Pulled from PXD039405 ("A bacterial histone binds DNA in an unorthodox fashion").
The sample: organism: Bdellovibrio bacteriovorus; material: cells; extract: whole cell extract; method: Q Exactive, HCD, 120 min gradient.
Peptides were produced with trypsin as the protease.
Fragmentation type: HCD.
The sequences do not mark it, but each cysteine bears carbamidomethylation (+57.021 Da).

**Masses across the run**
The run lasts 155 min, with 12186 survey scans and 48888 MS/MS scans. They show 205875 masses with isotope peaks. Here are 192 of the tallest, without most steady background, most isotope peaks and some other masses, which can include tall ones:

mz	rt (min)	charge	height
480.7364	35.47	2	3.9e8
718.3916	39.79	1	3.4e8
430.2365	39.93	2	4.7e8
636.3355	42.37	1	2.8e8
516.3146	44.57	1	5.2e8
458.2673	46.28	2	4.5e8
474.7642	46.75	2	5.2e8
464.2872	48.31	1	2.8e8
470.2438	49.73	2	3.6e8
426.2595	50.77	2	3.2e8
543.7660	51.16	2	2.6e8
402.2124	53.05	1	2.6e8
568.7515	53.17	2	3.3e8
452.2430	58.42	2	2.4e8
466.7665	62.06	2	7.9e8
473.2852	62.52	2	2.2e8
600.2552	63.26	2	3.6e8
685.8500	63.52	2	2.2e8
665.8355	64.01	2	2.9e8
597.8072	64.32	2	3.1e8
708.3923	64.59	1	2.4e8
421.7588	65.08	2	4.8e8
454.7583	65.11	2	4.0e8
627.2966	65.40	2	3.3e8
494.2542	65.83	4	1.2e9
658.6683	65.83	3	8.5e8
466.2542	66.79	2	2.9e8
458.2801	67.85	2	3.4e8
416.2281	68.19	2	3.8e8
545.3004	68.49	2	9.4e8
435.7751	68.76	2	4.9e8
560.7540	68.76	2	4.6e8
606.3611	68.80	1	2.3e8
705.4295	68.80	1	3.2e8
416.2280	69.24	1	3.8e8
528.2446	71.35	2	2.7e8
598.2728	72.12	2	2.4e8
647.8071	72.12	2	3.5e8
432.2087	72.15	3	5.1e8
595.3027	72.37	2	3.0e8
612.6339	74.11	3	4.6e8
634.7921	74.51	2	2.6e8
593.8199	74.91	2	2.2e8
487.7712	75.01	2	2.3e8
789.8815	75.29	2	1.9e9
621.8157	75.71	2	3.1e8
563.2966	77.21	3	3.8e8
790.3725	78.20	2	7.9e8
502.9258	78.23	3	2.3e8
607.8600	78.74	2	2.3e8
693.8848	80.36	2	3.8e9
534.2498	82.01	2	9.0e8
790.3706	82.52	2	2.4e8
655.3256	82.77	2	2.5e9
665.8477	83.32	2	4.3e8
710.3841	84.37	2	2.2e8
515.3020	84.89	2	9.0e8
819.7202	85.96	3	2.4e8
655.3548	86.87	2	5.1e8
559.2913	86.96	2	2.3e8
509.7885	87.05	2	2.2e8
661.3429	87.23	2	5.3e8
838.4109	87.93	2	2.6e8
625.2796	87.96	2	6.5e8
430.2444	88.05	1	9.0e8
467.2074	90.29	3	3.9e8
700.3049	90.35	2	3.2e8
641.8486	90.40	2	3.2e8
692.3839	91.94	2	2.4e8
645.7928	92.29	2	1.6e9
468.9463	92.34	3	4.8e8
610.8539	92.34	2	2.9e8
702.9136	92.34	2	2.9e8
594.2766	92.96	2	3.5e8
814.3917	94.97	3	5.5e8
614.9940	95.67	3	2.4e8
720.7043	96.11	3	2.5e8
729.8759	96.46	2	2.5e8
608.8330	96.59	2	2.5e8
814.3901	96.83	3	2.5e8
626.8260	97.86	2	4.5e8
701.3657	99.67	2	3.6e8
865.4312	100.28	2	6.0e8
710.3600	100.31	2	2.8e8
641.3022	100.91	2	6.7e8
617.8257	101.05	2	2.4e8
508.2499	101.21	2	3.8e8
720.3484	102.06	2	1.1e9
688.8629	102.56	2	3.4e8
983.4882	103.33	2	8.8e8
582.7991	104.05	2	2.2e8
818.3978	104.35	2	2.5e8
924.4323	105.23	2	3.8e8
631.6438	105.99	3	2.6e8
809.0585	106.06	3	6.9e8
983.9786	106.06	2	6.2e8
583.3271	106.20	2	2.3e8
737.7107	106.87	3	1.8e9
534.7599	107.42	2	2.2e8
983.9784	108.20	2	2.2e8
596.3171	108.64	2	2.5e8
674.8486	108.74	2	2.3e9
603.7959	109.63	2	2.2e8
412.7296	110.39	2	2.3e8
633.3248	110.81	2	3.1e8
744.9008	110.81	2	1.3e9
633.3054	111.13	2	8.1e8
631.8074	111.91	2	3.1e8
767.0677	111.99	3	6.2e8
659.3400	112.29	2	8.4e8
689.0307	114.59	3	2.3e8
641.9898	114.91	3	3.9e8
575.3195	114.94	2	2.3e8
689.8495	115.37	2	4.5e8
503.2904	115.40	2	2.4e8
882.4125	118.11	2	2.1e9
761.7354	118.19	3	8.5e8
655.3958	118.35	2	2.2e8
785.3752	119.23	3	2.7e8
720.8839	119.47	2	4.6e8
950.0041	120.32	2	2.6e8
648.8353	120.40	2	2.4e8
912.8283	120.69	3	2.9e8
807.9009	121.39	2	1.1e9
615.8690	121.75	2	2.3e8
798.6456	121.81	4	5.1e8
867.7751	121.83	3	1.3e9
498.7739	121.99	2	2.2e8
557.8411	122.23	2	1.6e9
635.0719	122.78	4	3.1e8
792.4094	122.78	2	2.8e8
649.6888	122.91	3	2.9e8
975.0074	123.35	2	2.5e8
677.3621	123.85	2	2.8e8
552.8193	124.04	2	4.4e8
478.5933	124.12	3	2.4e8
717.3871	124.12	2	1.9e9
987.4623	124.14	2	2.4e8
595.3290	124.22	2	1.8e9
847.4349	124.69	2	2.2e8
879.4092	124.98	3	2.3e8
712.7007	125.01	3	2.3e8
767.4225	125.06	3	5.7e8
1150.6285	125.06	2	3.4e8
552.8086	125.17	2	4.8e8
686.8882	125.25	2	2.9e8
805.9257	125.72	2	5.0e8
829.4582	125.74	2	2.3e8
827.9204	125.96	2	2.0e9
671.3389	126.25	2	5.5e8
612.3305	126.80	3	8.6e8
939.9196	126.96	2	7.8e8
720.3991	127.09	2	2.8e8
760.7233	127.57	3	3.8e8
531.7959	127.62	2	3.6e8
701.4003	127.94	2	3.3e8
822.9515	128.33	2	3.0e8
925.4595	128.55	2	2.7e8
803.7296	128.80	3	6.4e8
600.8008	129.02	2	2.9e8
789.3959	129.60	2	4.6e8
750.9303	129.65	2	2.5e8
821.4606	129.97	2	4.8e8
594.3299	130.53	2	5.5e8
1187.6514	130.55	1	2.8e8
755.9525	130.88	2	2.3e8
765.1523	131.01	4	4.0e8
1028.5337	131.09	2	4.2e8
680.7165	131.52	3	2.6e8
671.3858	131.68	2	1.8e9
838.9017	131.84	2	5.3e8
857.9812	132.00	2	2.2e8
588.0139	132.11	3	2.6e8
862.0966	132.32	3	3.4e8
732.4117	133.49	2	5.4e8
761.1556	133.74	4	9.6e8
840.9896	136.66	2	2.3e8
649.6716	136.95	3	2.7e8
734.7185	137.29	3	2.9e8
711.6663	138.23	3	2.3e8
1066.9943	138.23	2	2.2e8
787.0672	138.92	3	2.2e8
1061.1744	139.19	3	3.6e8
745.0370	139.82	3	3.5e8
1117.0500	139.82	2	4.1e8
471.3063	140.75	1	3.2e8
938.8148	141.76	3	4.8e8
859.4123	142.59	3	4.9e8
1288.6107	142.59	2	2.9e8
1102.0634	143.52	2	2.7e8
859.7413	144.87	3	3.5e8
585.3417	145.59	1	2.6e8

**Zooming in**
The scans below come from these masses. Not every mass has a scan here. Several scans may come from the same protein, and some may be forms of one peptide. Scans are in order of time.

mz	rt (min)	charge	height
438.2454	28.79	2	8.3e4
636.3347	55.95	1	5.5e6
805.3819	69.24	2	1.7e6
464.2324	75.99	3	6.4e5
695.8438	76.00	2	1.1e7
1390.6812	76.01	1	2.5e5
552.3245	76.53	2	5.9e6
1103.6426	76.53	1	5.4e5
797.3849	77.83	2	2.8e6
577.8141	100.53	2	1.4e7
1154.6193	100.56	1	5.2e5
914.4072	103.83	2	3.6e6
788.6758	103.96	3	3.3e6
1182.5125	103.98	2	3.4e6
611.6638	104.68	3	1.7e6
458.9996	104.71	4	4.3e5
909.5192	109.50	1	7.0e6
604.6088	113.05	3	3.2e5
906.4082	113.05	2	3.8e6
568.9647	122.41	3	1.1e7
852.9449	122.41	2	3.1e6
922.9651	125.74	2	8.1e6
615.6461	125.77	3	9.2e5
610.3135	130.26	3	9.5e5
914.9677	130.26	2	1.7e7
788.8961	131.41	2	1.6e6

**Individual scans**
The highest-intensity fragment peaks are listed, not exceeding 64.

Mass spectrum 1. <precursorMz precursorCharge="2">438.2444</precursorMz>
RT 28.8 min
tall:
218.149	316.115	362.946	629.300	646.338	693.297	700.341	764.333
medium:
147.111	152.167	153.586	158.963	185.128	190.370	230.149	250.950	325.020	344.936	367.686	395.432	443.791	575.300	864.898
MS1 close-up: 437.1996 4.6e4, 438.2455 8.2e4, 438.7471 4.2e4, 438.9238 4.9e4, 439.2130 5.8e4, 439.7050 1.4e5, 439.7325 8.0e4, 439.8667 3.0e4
Labelled peaks: 646.338 [y6] | 218.149 [y2] | 316.115 [ADE internal] | 230.149 [b2] | 575.300 [y5] | 147.111 [y1]
Peptide call: TKADEIAK (80%)
Protein: Outer membrane protein (Bd2767, Q6MJK8), if the peptide is right

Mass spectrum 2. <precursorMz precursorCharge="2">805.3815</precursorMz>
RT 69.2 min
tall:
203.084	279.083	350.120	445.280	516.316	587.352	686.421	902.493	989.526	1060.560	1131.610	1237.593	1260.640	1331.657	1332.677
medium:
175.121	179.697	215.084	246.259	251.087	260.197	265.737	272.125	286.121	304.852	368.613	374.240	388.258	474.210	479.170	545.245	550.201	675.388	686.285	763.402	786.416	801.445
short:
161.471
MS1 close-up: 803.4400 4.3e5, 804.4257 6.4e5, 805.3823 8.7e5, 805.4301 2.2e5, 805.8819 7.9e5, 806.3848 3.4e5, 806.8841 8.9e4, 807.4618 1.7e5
Labelled peaks: 203.084 [MA internal] | 279.083 [b2] | 350.120 [b3] | 989.526 [y10] | 1060.560 [y11] | 1260.640 [y13] | 1131.610 [y12] | 516.316 [y5] | 587.352 [y6] | 686.421 [y7] | 445.280 [y4] | 902.493 [y9] | 286.121 [b3-CH4SO] | 801.445 [y8] | 550.201 [b5] | 215.084 [b2-CH4SO] | 479.170 [b4] | 251.087 [a2] | 260.197 [y2] | 272.125 [AEA internal] | 388.258 [y3]
Peptide call: M(ox)MAEAASTDVAAGQIK (80%) / MM(ox)AEAASTDVAAGQIK (20%)
Protein: Outer membrane protein (Bd2767, Q6MJK8)

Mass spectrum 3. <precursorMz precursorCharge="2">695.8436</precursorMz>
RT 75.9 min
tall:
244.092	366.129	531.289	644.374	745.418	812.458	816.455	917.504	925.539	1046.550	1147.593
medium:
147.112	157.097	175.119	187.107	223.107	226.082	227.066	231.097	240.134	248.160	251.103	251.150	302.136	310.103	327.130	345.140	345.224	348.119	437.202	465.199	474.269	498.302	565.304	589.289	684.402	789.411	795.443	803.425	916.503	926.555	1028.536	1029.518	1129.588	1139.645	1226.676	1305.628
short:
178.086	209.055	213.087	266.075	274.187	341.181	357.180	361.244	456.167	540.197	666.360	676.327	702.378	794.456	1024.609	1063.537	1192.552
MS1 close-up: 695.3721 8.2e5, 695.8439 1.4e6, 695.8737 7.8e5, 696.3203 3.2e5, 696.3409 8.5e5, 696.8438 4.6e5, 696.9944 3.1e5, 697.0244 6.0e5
Labelled peaks: 917.504 [y9] | 244.092 [b2] | 1147.593 [y11] | 745.418 [y7] | 816.455 [y8] | 531.289 [y5] | 1046.550 [y10] | 644.374 [y6] | 327.130 [b3-H2O] | 227.066 [b2-NH3] | 175.119 [y1] | 345.224 [y3] | 345.140 [b3] | 1029.518 [y10-NH3] | 474.269 [y4] | 231.097 [TE internal] | 1129.588 [y11-H2O] | 226.082 [b2-H2O] | 302.136 [ETA internal] | 1028.536 [y10-H2O] | 213.087 [TE-H2O internal] | 456.167 [b4-H2O] | 274.187 [y2]
Peptide call: DQTETATLGEAVR (99%)
Protein: Outer membrane protein (Bd2767, Q6MJK8)

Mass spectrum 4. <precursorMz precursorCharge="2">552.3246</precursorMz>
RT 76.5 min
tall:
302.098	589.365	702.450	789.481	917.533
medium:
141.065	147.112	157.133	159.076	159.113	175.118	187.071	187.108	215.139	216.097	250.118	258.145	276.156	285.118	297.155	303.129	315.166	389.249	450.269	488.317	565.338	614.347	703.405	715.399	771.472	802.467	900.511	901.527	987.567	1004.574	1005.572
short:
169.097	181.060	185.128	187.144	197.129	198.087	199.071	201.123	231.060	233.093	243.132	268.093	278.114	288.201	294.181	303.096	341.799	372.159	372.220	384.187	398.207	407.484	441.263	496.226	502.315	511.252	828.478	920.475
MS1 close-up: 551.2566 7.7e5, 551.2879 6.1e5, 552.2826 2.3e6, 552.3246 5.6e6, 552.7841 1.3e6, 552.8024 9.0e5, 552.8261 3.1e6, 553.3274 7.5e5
Labelled peaks: 789.481 [y7] | 589.365 [y5] | 702.450 [y6] | 917.533 [y8] | 1005.572 [y9 13C] | 488.317 [y4] | 1004.574 [y9] | 389.249 [y3] | 450.269 [y8-H2O(2+)] | 187.108 [b2] | 216.097 [SQ internal] | 297.155 [b3-H2O] | 175.118 [y1] | 215.139 [LT internal] | 315.166 [b3] | 900.511 [y8-NH3] | 159.113 [a2] | 771.472 [y7-H2O] | 285.118 [SQS-H2O internal] | 303.129 [SQS internal] | 715.399 [b7] | 169.097 [b2-H2O] | 197.129 [LT-H2O internal] | 384.187 [b4-H2O] | 288.201 [y2] | 198.087 [SQ-H2O internal] | 201.123 [SL internal] | 372.220 [y3-NH3] | 187.144 [LT-CO internal]
Peptide call: VSQSLTVTLR (99%)
Protein: Outer membrane protein (Bd2767, Q6MJK8)

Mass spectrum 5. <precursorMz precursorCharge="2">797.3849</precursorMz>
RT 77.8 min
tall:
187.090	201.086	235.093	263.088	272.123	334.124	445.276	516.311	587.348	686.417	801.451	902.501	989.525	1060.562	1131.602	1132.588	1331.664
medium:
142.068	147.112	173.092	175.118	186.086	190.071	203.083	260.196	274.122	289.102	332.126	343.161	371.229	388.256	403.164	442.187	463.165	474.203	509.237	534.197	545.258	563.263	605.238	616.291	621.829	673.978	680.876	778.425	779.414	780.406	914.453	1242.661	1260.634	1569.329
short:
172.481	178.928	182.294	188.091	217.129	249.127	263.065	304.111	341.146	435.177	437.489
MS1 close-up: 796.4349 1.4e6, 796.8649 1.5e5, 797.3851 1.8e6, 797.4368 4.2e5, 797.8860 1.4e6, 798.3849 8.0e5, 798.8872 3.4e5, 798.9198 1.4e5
Labelled peaks: 989.525 [y10] | 263.088 [b2] | 1060.562 [y11] | 235.093 [a2] | 1131.602 [y12] | 587.348 [y6] | 334.124 [b3] | 272.123 [AEA internal] | 516.311 [y5] | 1331.664 [y14] | 445.276 [y4] | 902.501 [y9] | 201.086 [AE internal] | 686.417 [y7] | 801.451 [y8] | 332.126 [MAE internal] | 1260.634 [y13] | 403.164 [MAEA internal] | 621.829 [y13-H2O(2+)] | 463.165 [b4] | 203.083 [MA internal] | 260.196 [y2] | 343.161 [AEAA internal] | 186.086 [GQ internal] | 605.238 [b6] | 147.112 [y1] | 173.092 [AE-CO internal] | 388.256 [y3] | 534.197 [b5] | 371.229 [y3-NH3] | 304.111 [STD internal]
Peptide call: MMAEAASTDVAAGQIK (99%)
Protein: Outer membrane protein (Bd2767, Q6MJK8)

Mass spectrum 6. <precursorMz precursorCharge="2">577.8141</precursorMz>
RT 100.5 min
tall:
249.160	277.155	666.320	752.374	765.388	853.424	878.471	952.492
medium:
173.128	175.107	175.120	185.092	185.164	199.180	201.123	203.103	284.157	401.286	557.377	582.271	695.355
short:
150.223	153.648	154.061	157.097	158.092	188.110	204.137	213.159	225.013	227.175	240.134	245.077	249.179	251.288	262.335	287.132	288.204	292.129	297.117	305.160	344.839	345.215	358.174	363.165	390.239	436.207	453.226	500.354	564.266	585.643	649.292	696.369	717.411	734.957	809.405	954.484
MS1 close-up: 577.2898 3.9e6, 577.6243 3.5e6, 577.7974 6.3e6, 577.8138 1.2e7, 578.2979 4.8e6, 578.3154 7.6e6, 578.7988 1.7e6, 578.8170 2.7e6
Labelled peaks: 878.471 [y8] | 249.160 [a2] | 666.320 [y6] | 765.388 [y7] | 277.155 [b2] | 175.120 [y1] | 185.164 [IV-CO internal] | 199.180 [II-CO internal] | 390.239 [b3] | 213.159 [IV internal] | 292.129 [SGF internal] | 649.292 [y6-NH3] | 227.175 [II internal] | 363.165 [SGFA internal] | 158.092 [y1-NH3] | 358.174 [y3-NH3] | 287.132 [y2-NH3]
Peptide call: YIIVSGFAER (90%)
Protein: Outer membrane protein (Bd2767, Q6MJK8)

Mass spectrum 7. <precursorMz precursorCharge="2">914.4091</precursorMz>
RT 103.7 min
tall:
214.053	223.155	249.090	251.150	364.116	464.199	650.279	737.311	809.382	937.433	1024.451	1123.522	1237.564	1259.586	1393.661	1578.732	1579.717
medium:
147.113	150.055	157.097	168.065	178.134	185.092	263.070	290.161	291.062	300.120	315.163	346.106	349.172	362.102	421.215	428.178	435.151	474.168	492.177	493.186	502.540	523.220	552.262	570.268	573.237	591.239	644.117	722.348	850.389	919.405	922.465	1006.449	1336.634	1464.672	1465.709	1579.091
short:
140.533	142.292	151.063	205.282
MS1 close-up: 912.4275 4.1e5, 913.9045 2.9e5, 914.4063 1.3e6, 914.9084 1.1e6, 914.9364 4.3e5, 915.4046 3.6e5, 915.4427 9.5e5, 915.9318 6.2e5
Labelled peaks: 1024.451 [y9] | 1237.564 [y11] | 1579.717 [y15] | 364.116 [b3] | 737.311 [y6] | 1393.661 [y13] | 937.433 [y8] | 249.090 [b2] | 1123.522 [y10] | 464.199 [y4] | 650.279 [y5] | 349.172 [y3] | 1336.634 [y12] | 1464.672 [y14] | 435.151 [b4] | 474.168 [b5-H2O] | 157.097 [GV internal] | 428.178 [b5-CH4SO] | 147.113 [y1] | 850.389 [y7] | 185.092 [b2-CH4SO] | 919.405 [y8-H2O] | 1006.449 [y9-H2O] | 346.106 [b3-H2O] | 573.237 [b6-H2O] | 492.177 [b5] | 591.239 [b6] | 263.070 [M(ox)D internal] | 300.120 [b3-CH4SO]
Peptide call: TM(ox)DAGVNVSSLSWDSDK (99%)
Protein: Outer membrane protein (Bd2767, Q6MJK8)

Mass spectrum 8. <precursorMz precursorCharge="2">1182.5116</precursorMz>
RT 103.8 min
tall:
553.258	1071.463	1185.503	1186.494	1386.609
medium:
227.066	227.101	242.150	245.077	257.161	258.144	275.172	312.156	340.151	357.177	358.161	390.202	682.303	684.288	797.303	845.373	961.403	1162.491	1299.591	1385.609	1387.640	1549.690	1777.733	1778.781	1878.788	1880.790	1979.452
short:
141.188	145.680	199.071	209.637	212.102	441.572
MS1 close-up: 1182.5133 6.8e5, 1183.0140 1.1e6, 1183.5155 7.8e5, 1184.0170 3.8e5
Labelled peaks: 1071.463 [y8] | 553.258 [y4] | 1386.609 [y11 13C] | 1185.503 [y9] | 845.373 [y6] | 682.303 [y5] | 245.077 [b2] | 1385.609 [y11] | 797.303 [PEYEYD internal] | 275.172 [y2] | 1878.788 [y15] | 242.150 [IQ internal] | 358.161 [b3] | 1777.733 [y14] | 340.151 [b3-H2O] | 1162.491 [b10-NH3] | 357.177 [DIQ internal] | 257.161 [y2-H2O] | 961.403 [b8-H2O] | 258.144 [y2-NH3] | 684.288 [b6-H2O] | 227.066 [b2-H2O] | 390.202 [y3] | 227.101 [PE internal] | 212.102 [NP internal]
Peptide call: EDIQTDNYSLNPEYEYDQK (99%)
Protein: Outer membrane protein (Bd2767, Q6MJK8)

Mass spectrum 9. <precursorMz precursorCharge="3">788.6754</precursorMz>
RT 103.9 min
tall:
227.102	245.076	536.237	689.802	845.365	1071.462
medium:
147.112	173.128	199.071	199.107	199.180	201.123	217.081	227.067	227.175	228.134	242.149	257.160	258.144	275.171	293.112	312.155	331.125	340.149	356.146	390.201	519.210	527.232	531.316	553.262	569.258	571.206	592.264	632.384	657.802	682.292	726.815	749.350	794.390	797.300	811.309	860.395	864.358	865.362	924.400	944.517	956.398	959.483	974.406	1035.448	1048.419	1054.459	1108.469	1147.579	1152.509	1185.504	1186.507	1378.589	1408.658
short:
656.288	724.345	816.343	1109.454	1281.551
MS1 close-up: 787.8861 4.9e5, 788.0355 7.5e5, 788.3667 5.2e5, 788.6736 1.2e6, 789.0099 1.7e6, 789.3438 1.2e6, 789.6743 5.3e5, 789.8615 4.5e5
The same neutral mass as scan 8, at another charge and at about the same time. The peaks in common include scan 8's b2, y2, y3, y4, y6, y8 and y9.
Labelled peaks: 1071.462 [y8] | 845.365 [y6] | 536.237 [y8(2+)] | 245.076 [b2] | 227.102 [PE internal] | 553.262 [y4] | 797.300 [PEYEYD internal] | 258.144 [y2-NH3] | 173.128 [SL-CO internal] | 199.107 [PE-CO internal] | 275.171 [y2] | 201.123 [SL internal] | 974.406 [y7] | 147.112 [y1] | 390.201 [y3] | 1186.507 [y9 13C] | 956.398 [y7-H2O] | 1048.419 [b9-H2O] | 242.149 [IQ internal] | 227.067 [b2-H2O] | 1185.504 [y9] | 340.149 [b3-H2O] | 217.081 [a2] | 293.112 [EY internal] | 257.160 [y2-H2O] | 228.134 [LN internal] | 519.210 [PEYE internal] | 569.258 [b5-H2O] | 331.125 [TDN internal] | 527.232 [y8-H2O(2+)] | 571.206 [YEYD internal] | 1281.551 [y10-NH3] | 816.343 [b7]
Peptide call: EDIQTDNYSLNPEYEYDQK (99%)
Protein: Outer membrane protein (Bd2767, Q6MJK8)

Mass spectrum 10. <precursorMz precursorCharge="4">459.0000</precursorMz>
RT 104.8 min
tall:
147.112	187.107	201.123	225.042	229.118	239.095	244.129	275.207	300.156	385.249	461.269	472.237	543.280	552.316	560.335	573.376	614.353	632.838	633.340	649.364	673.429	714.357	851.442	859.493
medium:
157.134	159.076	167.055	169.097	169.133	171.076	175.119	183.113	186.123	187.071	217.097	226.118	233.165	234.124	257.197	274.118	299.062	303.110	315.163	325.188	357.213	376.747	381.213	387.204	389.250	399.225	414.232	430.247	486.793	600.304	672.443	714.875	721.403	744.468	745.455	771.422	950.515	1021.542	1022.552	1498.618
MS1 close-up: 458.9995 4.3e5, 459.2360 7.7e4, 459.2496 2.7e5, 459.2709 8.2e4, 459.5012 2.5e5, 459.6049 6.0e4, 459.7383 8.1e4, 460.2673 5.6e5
Labelled peaks: 560.335 [y5] | 461.269 [y4] | 275.207 [y2] | 859.493 [y8] | 187.107 [y3-NH3(2+)] | 472.237 [b4] | 673.429 [y6] | 300.156 [LDA internal] | 543.280 [b5] | 147.112 [y1] | 430.247 [y8(2+)] | 600.304 [b6] | 486.793 [y9(2+)] | 357.213 [b3] | 744.468 [y7] | 399.225 [DALV internal] | 257.197 [y2-H2O] | 414.232 [VADK internal]
Peptide call: KVEDAGNFLDALVADKK (99%)
Protein: Outer membrane protein (Bd2767, Q6MJK8)

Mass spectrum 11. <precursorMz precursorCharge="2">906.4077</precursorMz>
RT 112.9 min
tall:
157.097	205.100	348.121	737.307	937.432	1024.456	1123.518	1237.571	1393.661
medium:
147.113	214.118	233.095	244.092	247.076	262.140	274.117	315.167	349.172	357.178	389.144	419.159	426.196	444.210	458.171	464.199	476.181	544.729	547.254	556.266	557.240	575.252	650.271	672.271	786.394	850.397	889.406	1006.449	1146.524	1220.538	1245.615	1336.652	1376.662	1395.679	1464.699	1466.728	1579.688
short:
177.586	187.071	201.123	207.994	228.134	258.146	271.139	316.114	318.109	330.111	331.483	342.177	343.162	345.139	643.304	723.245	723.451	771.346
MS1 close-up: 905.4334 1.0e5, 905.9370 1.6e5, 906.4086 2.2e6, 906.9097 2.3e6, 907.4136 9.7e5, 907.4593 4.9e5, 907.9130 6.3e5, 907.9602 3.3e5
Against scan 7, the neutral mass is about 16.00 Da lighter. Shared peaks include scan 7's y7, y8, y9, y10, y11, y12, y13 and y14. Shifted by that mass: that scan's b2 to 233.095, b3 to 348.121, b4 to 419.159, b5 to 476.181.
Labelled peaks: 1024.456 [y9] | 1237.571 [y11] | 737.307 [y6] | 348.121 [b3] | 205.100 [a2] | 157.097 [GV internal] | 1393.661 [y13] | 937.432 [y8] | 1123.518 [y10] | 233.095 [b2] | 650.271 [y5] | 244.092 [DAG internal] | 464.199 [y4] | 850.397 [y7] | 458.171 [b5-H2O] | 349.172 [y3] | 1464.699 [y14] | 1336.652 [y12] | 476.181 [b5] | 557.240 [b6-H2O] | 1006.449 [y9-H2O] | 547.254 [a6] | 147.113 [y1] | 389.144 [SWD internal] | 247.076 [MD internal] | 262.140 [y2] | 575.252 [b6] | 1220.538 [y11-NH3] | 419.159 [b4] | 672.271 [b7-NH3] | 274.117 [SW internal] | 214.118 [VN internal] | 343.162 [DAGV internal] | 271.139 [GVN internal] | 342.177 [AGVN internal] | 187.071 [DA internal] | 330.111 [b3-H2O] | 228.134 [AGV internal] | 201.123 [SL internal] | 318.109 [MDA internal]
Peptide call: TMDAGVNVSSLSWDSDK (99%)
Protein: Outer membrane protein (Bd2767, Q6MJK8)

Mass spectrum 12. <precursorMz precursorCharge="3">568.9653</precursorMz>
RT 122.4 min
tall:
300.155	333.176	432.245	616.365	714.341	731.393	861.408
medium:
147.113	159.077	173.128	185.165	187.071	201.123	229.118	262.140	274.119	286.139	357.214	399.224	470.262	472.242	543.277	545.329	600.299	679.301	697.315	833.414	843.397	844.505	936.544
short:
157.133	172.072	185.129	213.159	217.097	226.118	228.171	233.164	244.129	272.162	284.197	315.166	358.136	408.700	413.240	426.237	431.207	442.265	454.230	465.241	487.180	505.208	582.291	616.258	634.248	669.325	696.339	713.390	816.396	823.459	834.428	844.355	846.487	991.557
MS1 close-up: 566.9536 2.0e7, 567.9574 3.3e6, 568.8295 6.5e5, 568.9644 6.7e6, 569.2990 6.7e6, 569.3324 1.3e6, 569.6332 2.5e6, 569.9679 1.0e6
Compared with scan 10, this peptide measures about 128.10 Da lighter. Shared peaks include scan 10's b3, b4, b5, b6 and y1. Shifted by that mass: scan 10's y4 to 333.176 (y3 here), y5 to 432.245 (y4 here), y6 to 545.329 (y5 here), y7 to 616.365 (y6 here), y8 to 731.393 (y7 here).
Labelled peaks: 731.393 [y7] | 714.341 [b7] | 333.176 [y3] | 300.155 [LDA internal] | 861.408 [b8] | 432.245 [y4] | 616.365 [y6] | 697.315 [b7-NH3] | 262.140 [y2] | 545.329 [y5] | 600.299 [b6] | 399.224 [DALV internal] | 147.113 [y1] | 187.071 [DA internal] | 543.277 [b5] | 472.242 [b4] | 833.414 [a8] | 843.397 [b8-H2O] | 357.214 [b3] | 159.077 [DA-CO internal] | 229.118 [VE internal] | 185.165 [LV-CO internal] | 201.123 [VE-CO internal] | 286.139 [VAD internal] | 213.159 [LV internal] | 413.240 [LDAL internal] | 172.072 [GN internal] | 284.197 [ALV internal] | 431.207 [b8(2+)] | 185.129 [AL internal] | 157.133 [AL-CO internal] | 358.136 [DAGN internal] | 454.230 [b4-H2O] | 244.129 [y2-H2O] | 582.291 [b6-H2O] | 315.166 [y3-H2O] | 228.171 [b2]
Peptide call: KVEDAGNFLDALVADK (99%)
Protein: Outer membrane protein (Bd2767, Q6MJK8)

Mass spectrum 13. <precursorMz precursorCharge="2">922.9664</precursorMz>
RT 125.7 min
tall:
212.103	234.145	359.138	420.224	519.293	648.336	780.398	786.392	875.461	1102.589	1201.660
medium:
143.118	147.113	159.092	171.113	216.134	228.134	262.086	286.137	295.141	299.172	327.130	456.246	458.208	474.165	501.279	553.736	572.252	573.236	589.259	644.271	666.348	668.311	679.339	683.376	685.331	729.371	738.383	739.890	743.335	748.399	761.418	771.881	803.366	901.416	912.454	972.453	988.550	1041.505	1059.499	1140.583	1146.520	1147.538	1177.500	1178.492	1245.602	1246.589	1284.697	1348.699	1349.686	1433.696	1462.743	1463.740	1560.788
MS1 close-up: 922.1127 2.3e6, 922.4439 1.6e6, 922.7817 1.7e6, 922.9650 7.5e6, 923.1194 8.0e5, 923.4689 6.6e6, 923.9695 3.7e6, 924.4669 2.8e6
Labelled peaks: 420.224 [y3] | 1102.589 [y9] | 780.398 [y13(2+)] | 234.145 [y2] | 1201.660 [y10] | 519.293 [y4] | 875.461 [y7] | 648.336 [y5] | 359.138 [PNM(ox) internal] | 212.103 [PN internal] | 501.279 [y4-H2O] | 262.086 [NM(ox) internal] | 748.399 [y13-CH4SO(2+)] | 159.092 [imm. W] | 988.550 [y8] | 458.208 [PNM(ox)V internal] | 761.418 [y6] | 228.134 [NL internal] | 171.113 [b2] | 147.113 [y1] | 1284.697 [y11-CH4SO] | 143.118 [a2] | 1348.699 [y11] | 474.165 [DPNM(ox) internal] | 771.881 [y13-NH3(2+)] | 743.335 [b7] | 644.271 [b6] | 286.137 [b3] | 572.252 [PNM(ox)VN internal] | 456.246 [NIEV internal] | 685.331 [PNM(ox)VNL internal] | 216.134 [y2-H2O] | 1463.740 [y12 13C] | 1462.743 [y12] | 327.130 [DPN internal] | 679.339 [b7-CH4SO]
Peptide call: GLDPNM(ox)VNLNIEVWSK (99%)
Protein: Outer membrane protein (Bd2767, Q6MJK8)

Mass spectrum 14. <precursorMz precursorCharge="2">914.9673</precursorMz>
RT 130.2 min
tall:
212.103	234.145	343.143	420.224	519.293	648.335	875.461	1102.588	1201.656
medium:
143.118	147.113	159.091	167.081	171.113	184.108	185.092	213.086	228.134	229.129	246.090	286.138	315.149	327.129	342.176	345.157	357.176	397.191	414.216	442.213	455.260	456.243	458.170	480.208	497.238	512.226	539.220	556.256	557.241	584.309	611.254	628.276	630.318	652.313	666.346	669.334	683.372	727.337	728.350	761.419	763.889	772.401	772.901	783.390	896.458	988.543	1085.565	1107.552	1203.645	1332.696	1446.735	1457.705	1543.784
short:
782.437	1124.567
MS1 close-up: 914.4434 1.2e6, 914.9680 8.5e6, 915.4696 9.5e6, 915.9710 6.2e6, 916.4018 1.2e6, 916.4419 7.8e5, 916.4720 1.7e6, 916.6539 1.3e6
Relative to scan 13, this peptide measures about 16.00 Da lighter. Shared peaks include that scan's y3, y4, y5, y6, y7, y8, y9 and y10. Shifted by that mass, divided by the ion's charge: that scan's b6 to 628.276, b7 to 727.337, y11 to 1332.696, y12 to 1446.735, y13(2+) to 772.401.
Labelled peaks: 1102.588 [y9] | 420.224 [y3] | 212.103 [PN internal] | 1201.656 [y10] | 343.143 [PNM internal] | 875.461 [y7] | 234.145 [y2] | 519.293 [y4] | 648.335 [y5] | 988.543 [y8] | 772.901 [y13(2+) 13C] | 1332.696 [y11] | 772.401 [y13(2+)] | 171.113 [b2] | 143.118 [a2] | 327.129 [DPN internal] | 442.213 [PNMV internal] | 628.276 [b6] | 761.419 [y6] | 286.138 [b3] | 1446.735 [y12] | 159.091 [imm. W] | 1543.784 [y13] | 456.243 [NIEV internal] | 727.337 [b7] | 458.170 [DPNM internal] | 669.334 [PNMVNL internal] | 480.208 [b5-NH3] | 228.134 [NL internal] | 147.113 [y1] | 357.176 [NIE internal] | 184.108 [PN-CO internal] | 1085.565 [y9-NH3] | 763.889 [y13-NH3(2+)] | 246.090 [NM internal] | 556.256 [PNMVN internal] | 213.086 [DP internal] | 611.254 [b6-NH3] | 345.157 [NMV internal] | 630.318 [y5-H2O] | 497.238 [b5] | 185.092 [DP-CO internal] | 455.260 [NLNI internal] | 342.176 [NLN internal]
Peptide call: GLDPNMVNLNIEVWSK (99%)
Protein: Outer membrane protein (Bd2767, Q6MJK8)

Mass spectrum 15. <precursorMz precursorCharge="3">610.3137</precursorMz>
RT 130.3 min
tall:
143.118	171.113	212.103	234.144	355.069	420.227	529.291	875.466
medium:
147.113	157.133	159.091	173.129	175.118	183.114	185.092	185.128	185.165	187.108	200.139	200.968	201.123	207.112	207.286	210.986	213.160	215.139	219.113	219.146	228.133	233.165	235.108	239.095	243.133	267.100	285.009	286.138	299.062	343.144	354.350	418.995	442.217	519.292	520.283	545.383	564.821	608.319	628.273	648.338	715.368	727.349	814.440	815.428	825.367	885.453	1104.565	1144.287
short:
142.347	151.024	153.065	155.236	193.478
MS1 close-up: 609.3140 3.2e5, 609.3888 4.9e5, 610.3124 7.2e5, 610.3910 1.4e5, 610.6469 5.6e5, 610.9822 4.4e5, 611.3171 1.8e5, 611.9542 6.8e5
The same neutral mass as scan 14, at another charge and at about the same time. The peaks in common include that scan's b6, b7, y1, y2, y3, y4, y5 and y7.
Labelled peaks: 143.118 [a2] | 420.227 [y3] | 234.144 [y2] | 171.113 [b2] | 875.466 [y7] | 715.368 [y12-NH3(2+)] | 159.091 [imm. W] | 519.292 [y4] | 648.338 [y5] | 343.144 [PNM internal] | 147.113 [y1] | 628.273 [b6] | 727.349 [b7] | 286.138 [b3]
Peptide call: GLDPNMVNLNIEVWSK (99%)
Protein: Outer membrane protein (Bd2767, Q6MJK8)

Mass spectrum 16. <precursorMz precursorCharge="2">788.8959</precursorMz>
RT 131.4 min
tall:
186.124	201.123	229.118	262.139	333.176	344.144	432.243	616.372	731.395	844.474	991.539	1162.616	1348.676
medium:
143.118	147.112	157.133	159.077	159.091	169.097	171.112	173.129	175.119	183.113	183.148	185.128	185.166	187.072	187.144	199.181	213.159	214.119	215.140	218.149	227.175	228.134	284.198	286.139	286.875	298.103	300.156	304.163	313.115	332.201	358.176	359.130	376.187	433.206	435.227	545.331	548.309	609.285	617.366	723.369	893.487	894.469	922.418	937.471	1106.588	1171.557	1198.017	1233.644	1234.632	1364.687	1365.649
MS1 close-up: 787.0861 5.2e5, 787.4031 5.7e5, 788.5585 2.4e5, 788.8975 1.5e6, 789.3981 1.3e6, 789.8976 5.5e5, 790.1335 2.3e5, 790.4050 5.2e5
Against scan 12, the neutral mass is about 128.10 Da lighter. Shared peaks include that scan's y1, y2, y3, y4, y5, y6 and y7. Shifted by that mass: scan 12's b3 to 229.118 (b2 here), b4 to 344.144 (b3 here).
Labelled peaks: 201.123 [a2] | 731.395 [y7] | 344.144 [b3] | 333.176 [y3] | 1162.616 [y11] | 844.474 [y8] | 432.243 [y4] | 991.539 [y9] | 229.118 [b2] | 1348.676 [y13] | 616.372 [y6] | 262.139 [y2] | 185.128 [AL internal] | 147.112 [y1] | 300.156 [LDA internal] | 1233.644 [y12] | 545.331 [y5] | 143.118 [VA-CO internal] | 284.198 [ALV internal] | 376.187 [FLD internal] | 286.139 [VAD internal] | 187.072 [DA internal] | 171.112 [VA internal] | 157.133 [AL-CO internal] | 159.077 [DA-CO internal] | 185.166 [LV-CO internal] | 213.159 [LV internal]
Peptide call: VEDAGNFLDALVADK (99%)
Protein: Outer membrane protein (Bd2767, Q6MJK8)

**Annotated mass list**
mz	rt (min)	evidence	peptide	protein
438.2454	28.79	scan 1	TKADEIAK (uncertain)	Outer membrane protein (Q6MJK8), if the peptide is right
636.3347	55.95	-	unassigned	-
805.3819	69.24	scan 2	M(ox)MAEAASTDVAAGQIK (site uncertain)	Outer membrane protein (Q6MJK8)
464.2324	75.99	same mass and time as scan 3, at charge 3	DQTETATLGEAVR	Outer membrane protein (Q6MJK8)
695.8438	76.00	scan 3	DQTETATLGEAVR	Outer membrane protein (Q6MJK8)
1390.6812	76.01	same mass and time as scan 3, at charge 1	DQTETATLGEAVR	Outer membrane protein (Q6MJK8)
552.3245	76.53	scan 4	VSQSLTVTLR	Outer membrane protein (Q6MJK8)
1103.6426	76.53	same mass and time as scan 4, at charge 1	VSQSLTVTLR	Outer membrane protein (Q6MJK8)
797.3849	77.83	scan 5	MMAEAASTDVAAGQIK	Outer membrane protein (Q6MJK8)
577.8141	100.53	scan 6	YIIVSGFAER	Outer membrane protein (Q6MJK8)
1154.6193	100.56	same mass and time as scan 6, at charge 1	YIIVSGFAER	Outer membrane protein (Q6MJK8)
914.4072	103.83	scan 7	TM(ox)DAGVNVSSLSWDSDK	Outer membrane protein (Q6MJK8)
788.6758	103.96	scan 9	EDIQTDNYSLNPEYEYDQK	Outer membrane protein (Q6MJK8)
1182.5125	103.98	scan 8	EDIQTDNYSLNPEYEYDQK	Outer membrane protein (Q6MJK8)
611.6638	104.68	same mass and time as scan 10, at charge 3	KVEDAGNFLDALVADKK	Outer membrane protein (Q6MJK8)
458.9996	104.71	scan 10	KVEDAGNFLDALVADKK	Outer membrane protein (Q6MJK8)
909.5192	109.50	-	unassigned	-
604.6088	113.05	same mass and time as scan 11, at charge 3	TMDAGVNVSSLSWDSDK	Outer membrane protein (Q6MJK8)
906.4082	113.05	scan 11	TMDAGVNVSSLSWDSDK	Outer membrane protein (Q6MJK8)
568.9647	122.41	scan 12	KVEDAGNFLDALVADK	Outer membrane protein (Q6MJK8)
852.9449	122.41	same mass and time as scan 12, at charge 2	KVEDAGNFLDALVADK	Outer membrane protein (Q6MJK8)
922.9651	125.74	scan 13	GLDPNM(ox)VNLNIEVWSK	Outer membrane protein (Q6MJK8)
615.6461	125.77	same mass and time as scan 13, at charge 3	GLDPNM(ox)VNLNIEVWSK	Outer membrane protein (Q6MJK8)
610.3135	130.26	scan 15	GLDPNMVNLNIEVWSK	Outer membrane protein (Q6MJK8)
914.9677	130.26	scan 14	GLDPNMVNLNIEVWSK	Outer membrane protein (Q6MJK8)
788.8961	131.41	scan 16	VEDAGNFLDALVADK	Outer membrane protein (Q6MJK8)

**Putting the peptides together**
- Scans 2, 3, 4, 5, 6, 7, 8, 9, 10, 11, 12, 13, 14, 15 and 16: 10 peptides of Outer membrane protein (Bd2767, Q6MJK8). These scans cover residues 67-92, 122-140, 151-194, 196-208 and 253-268 of its 280 residues. Scan 1 may belong here too.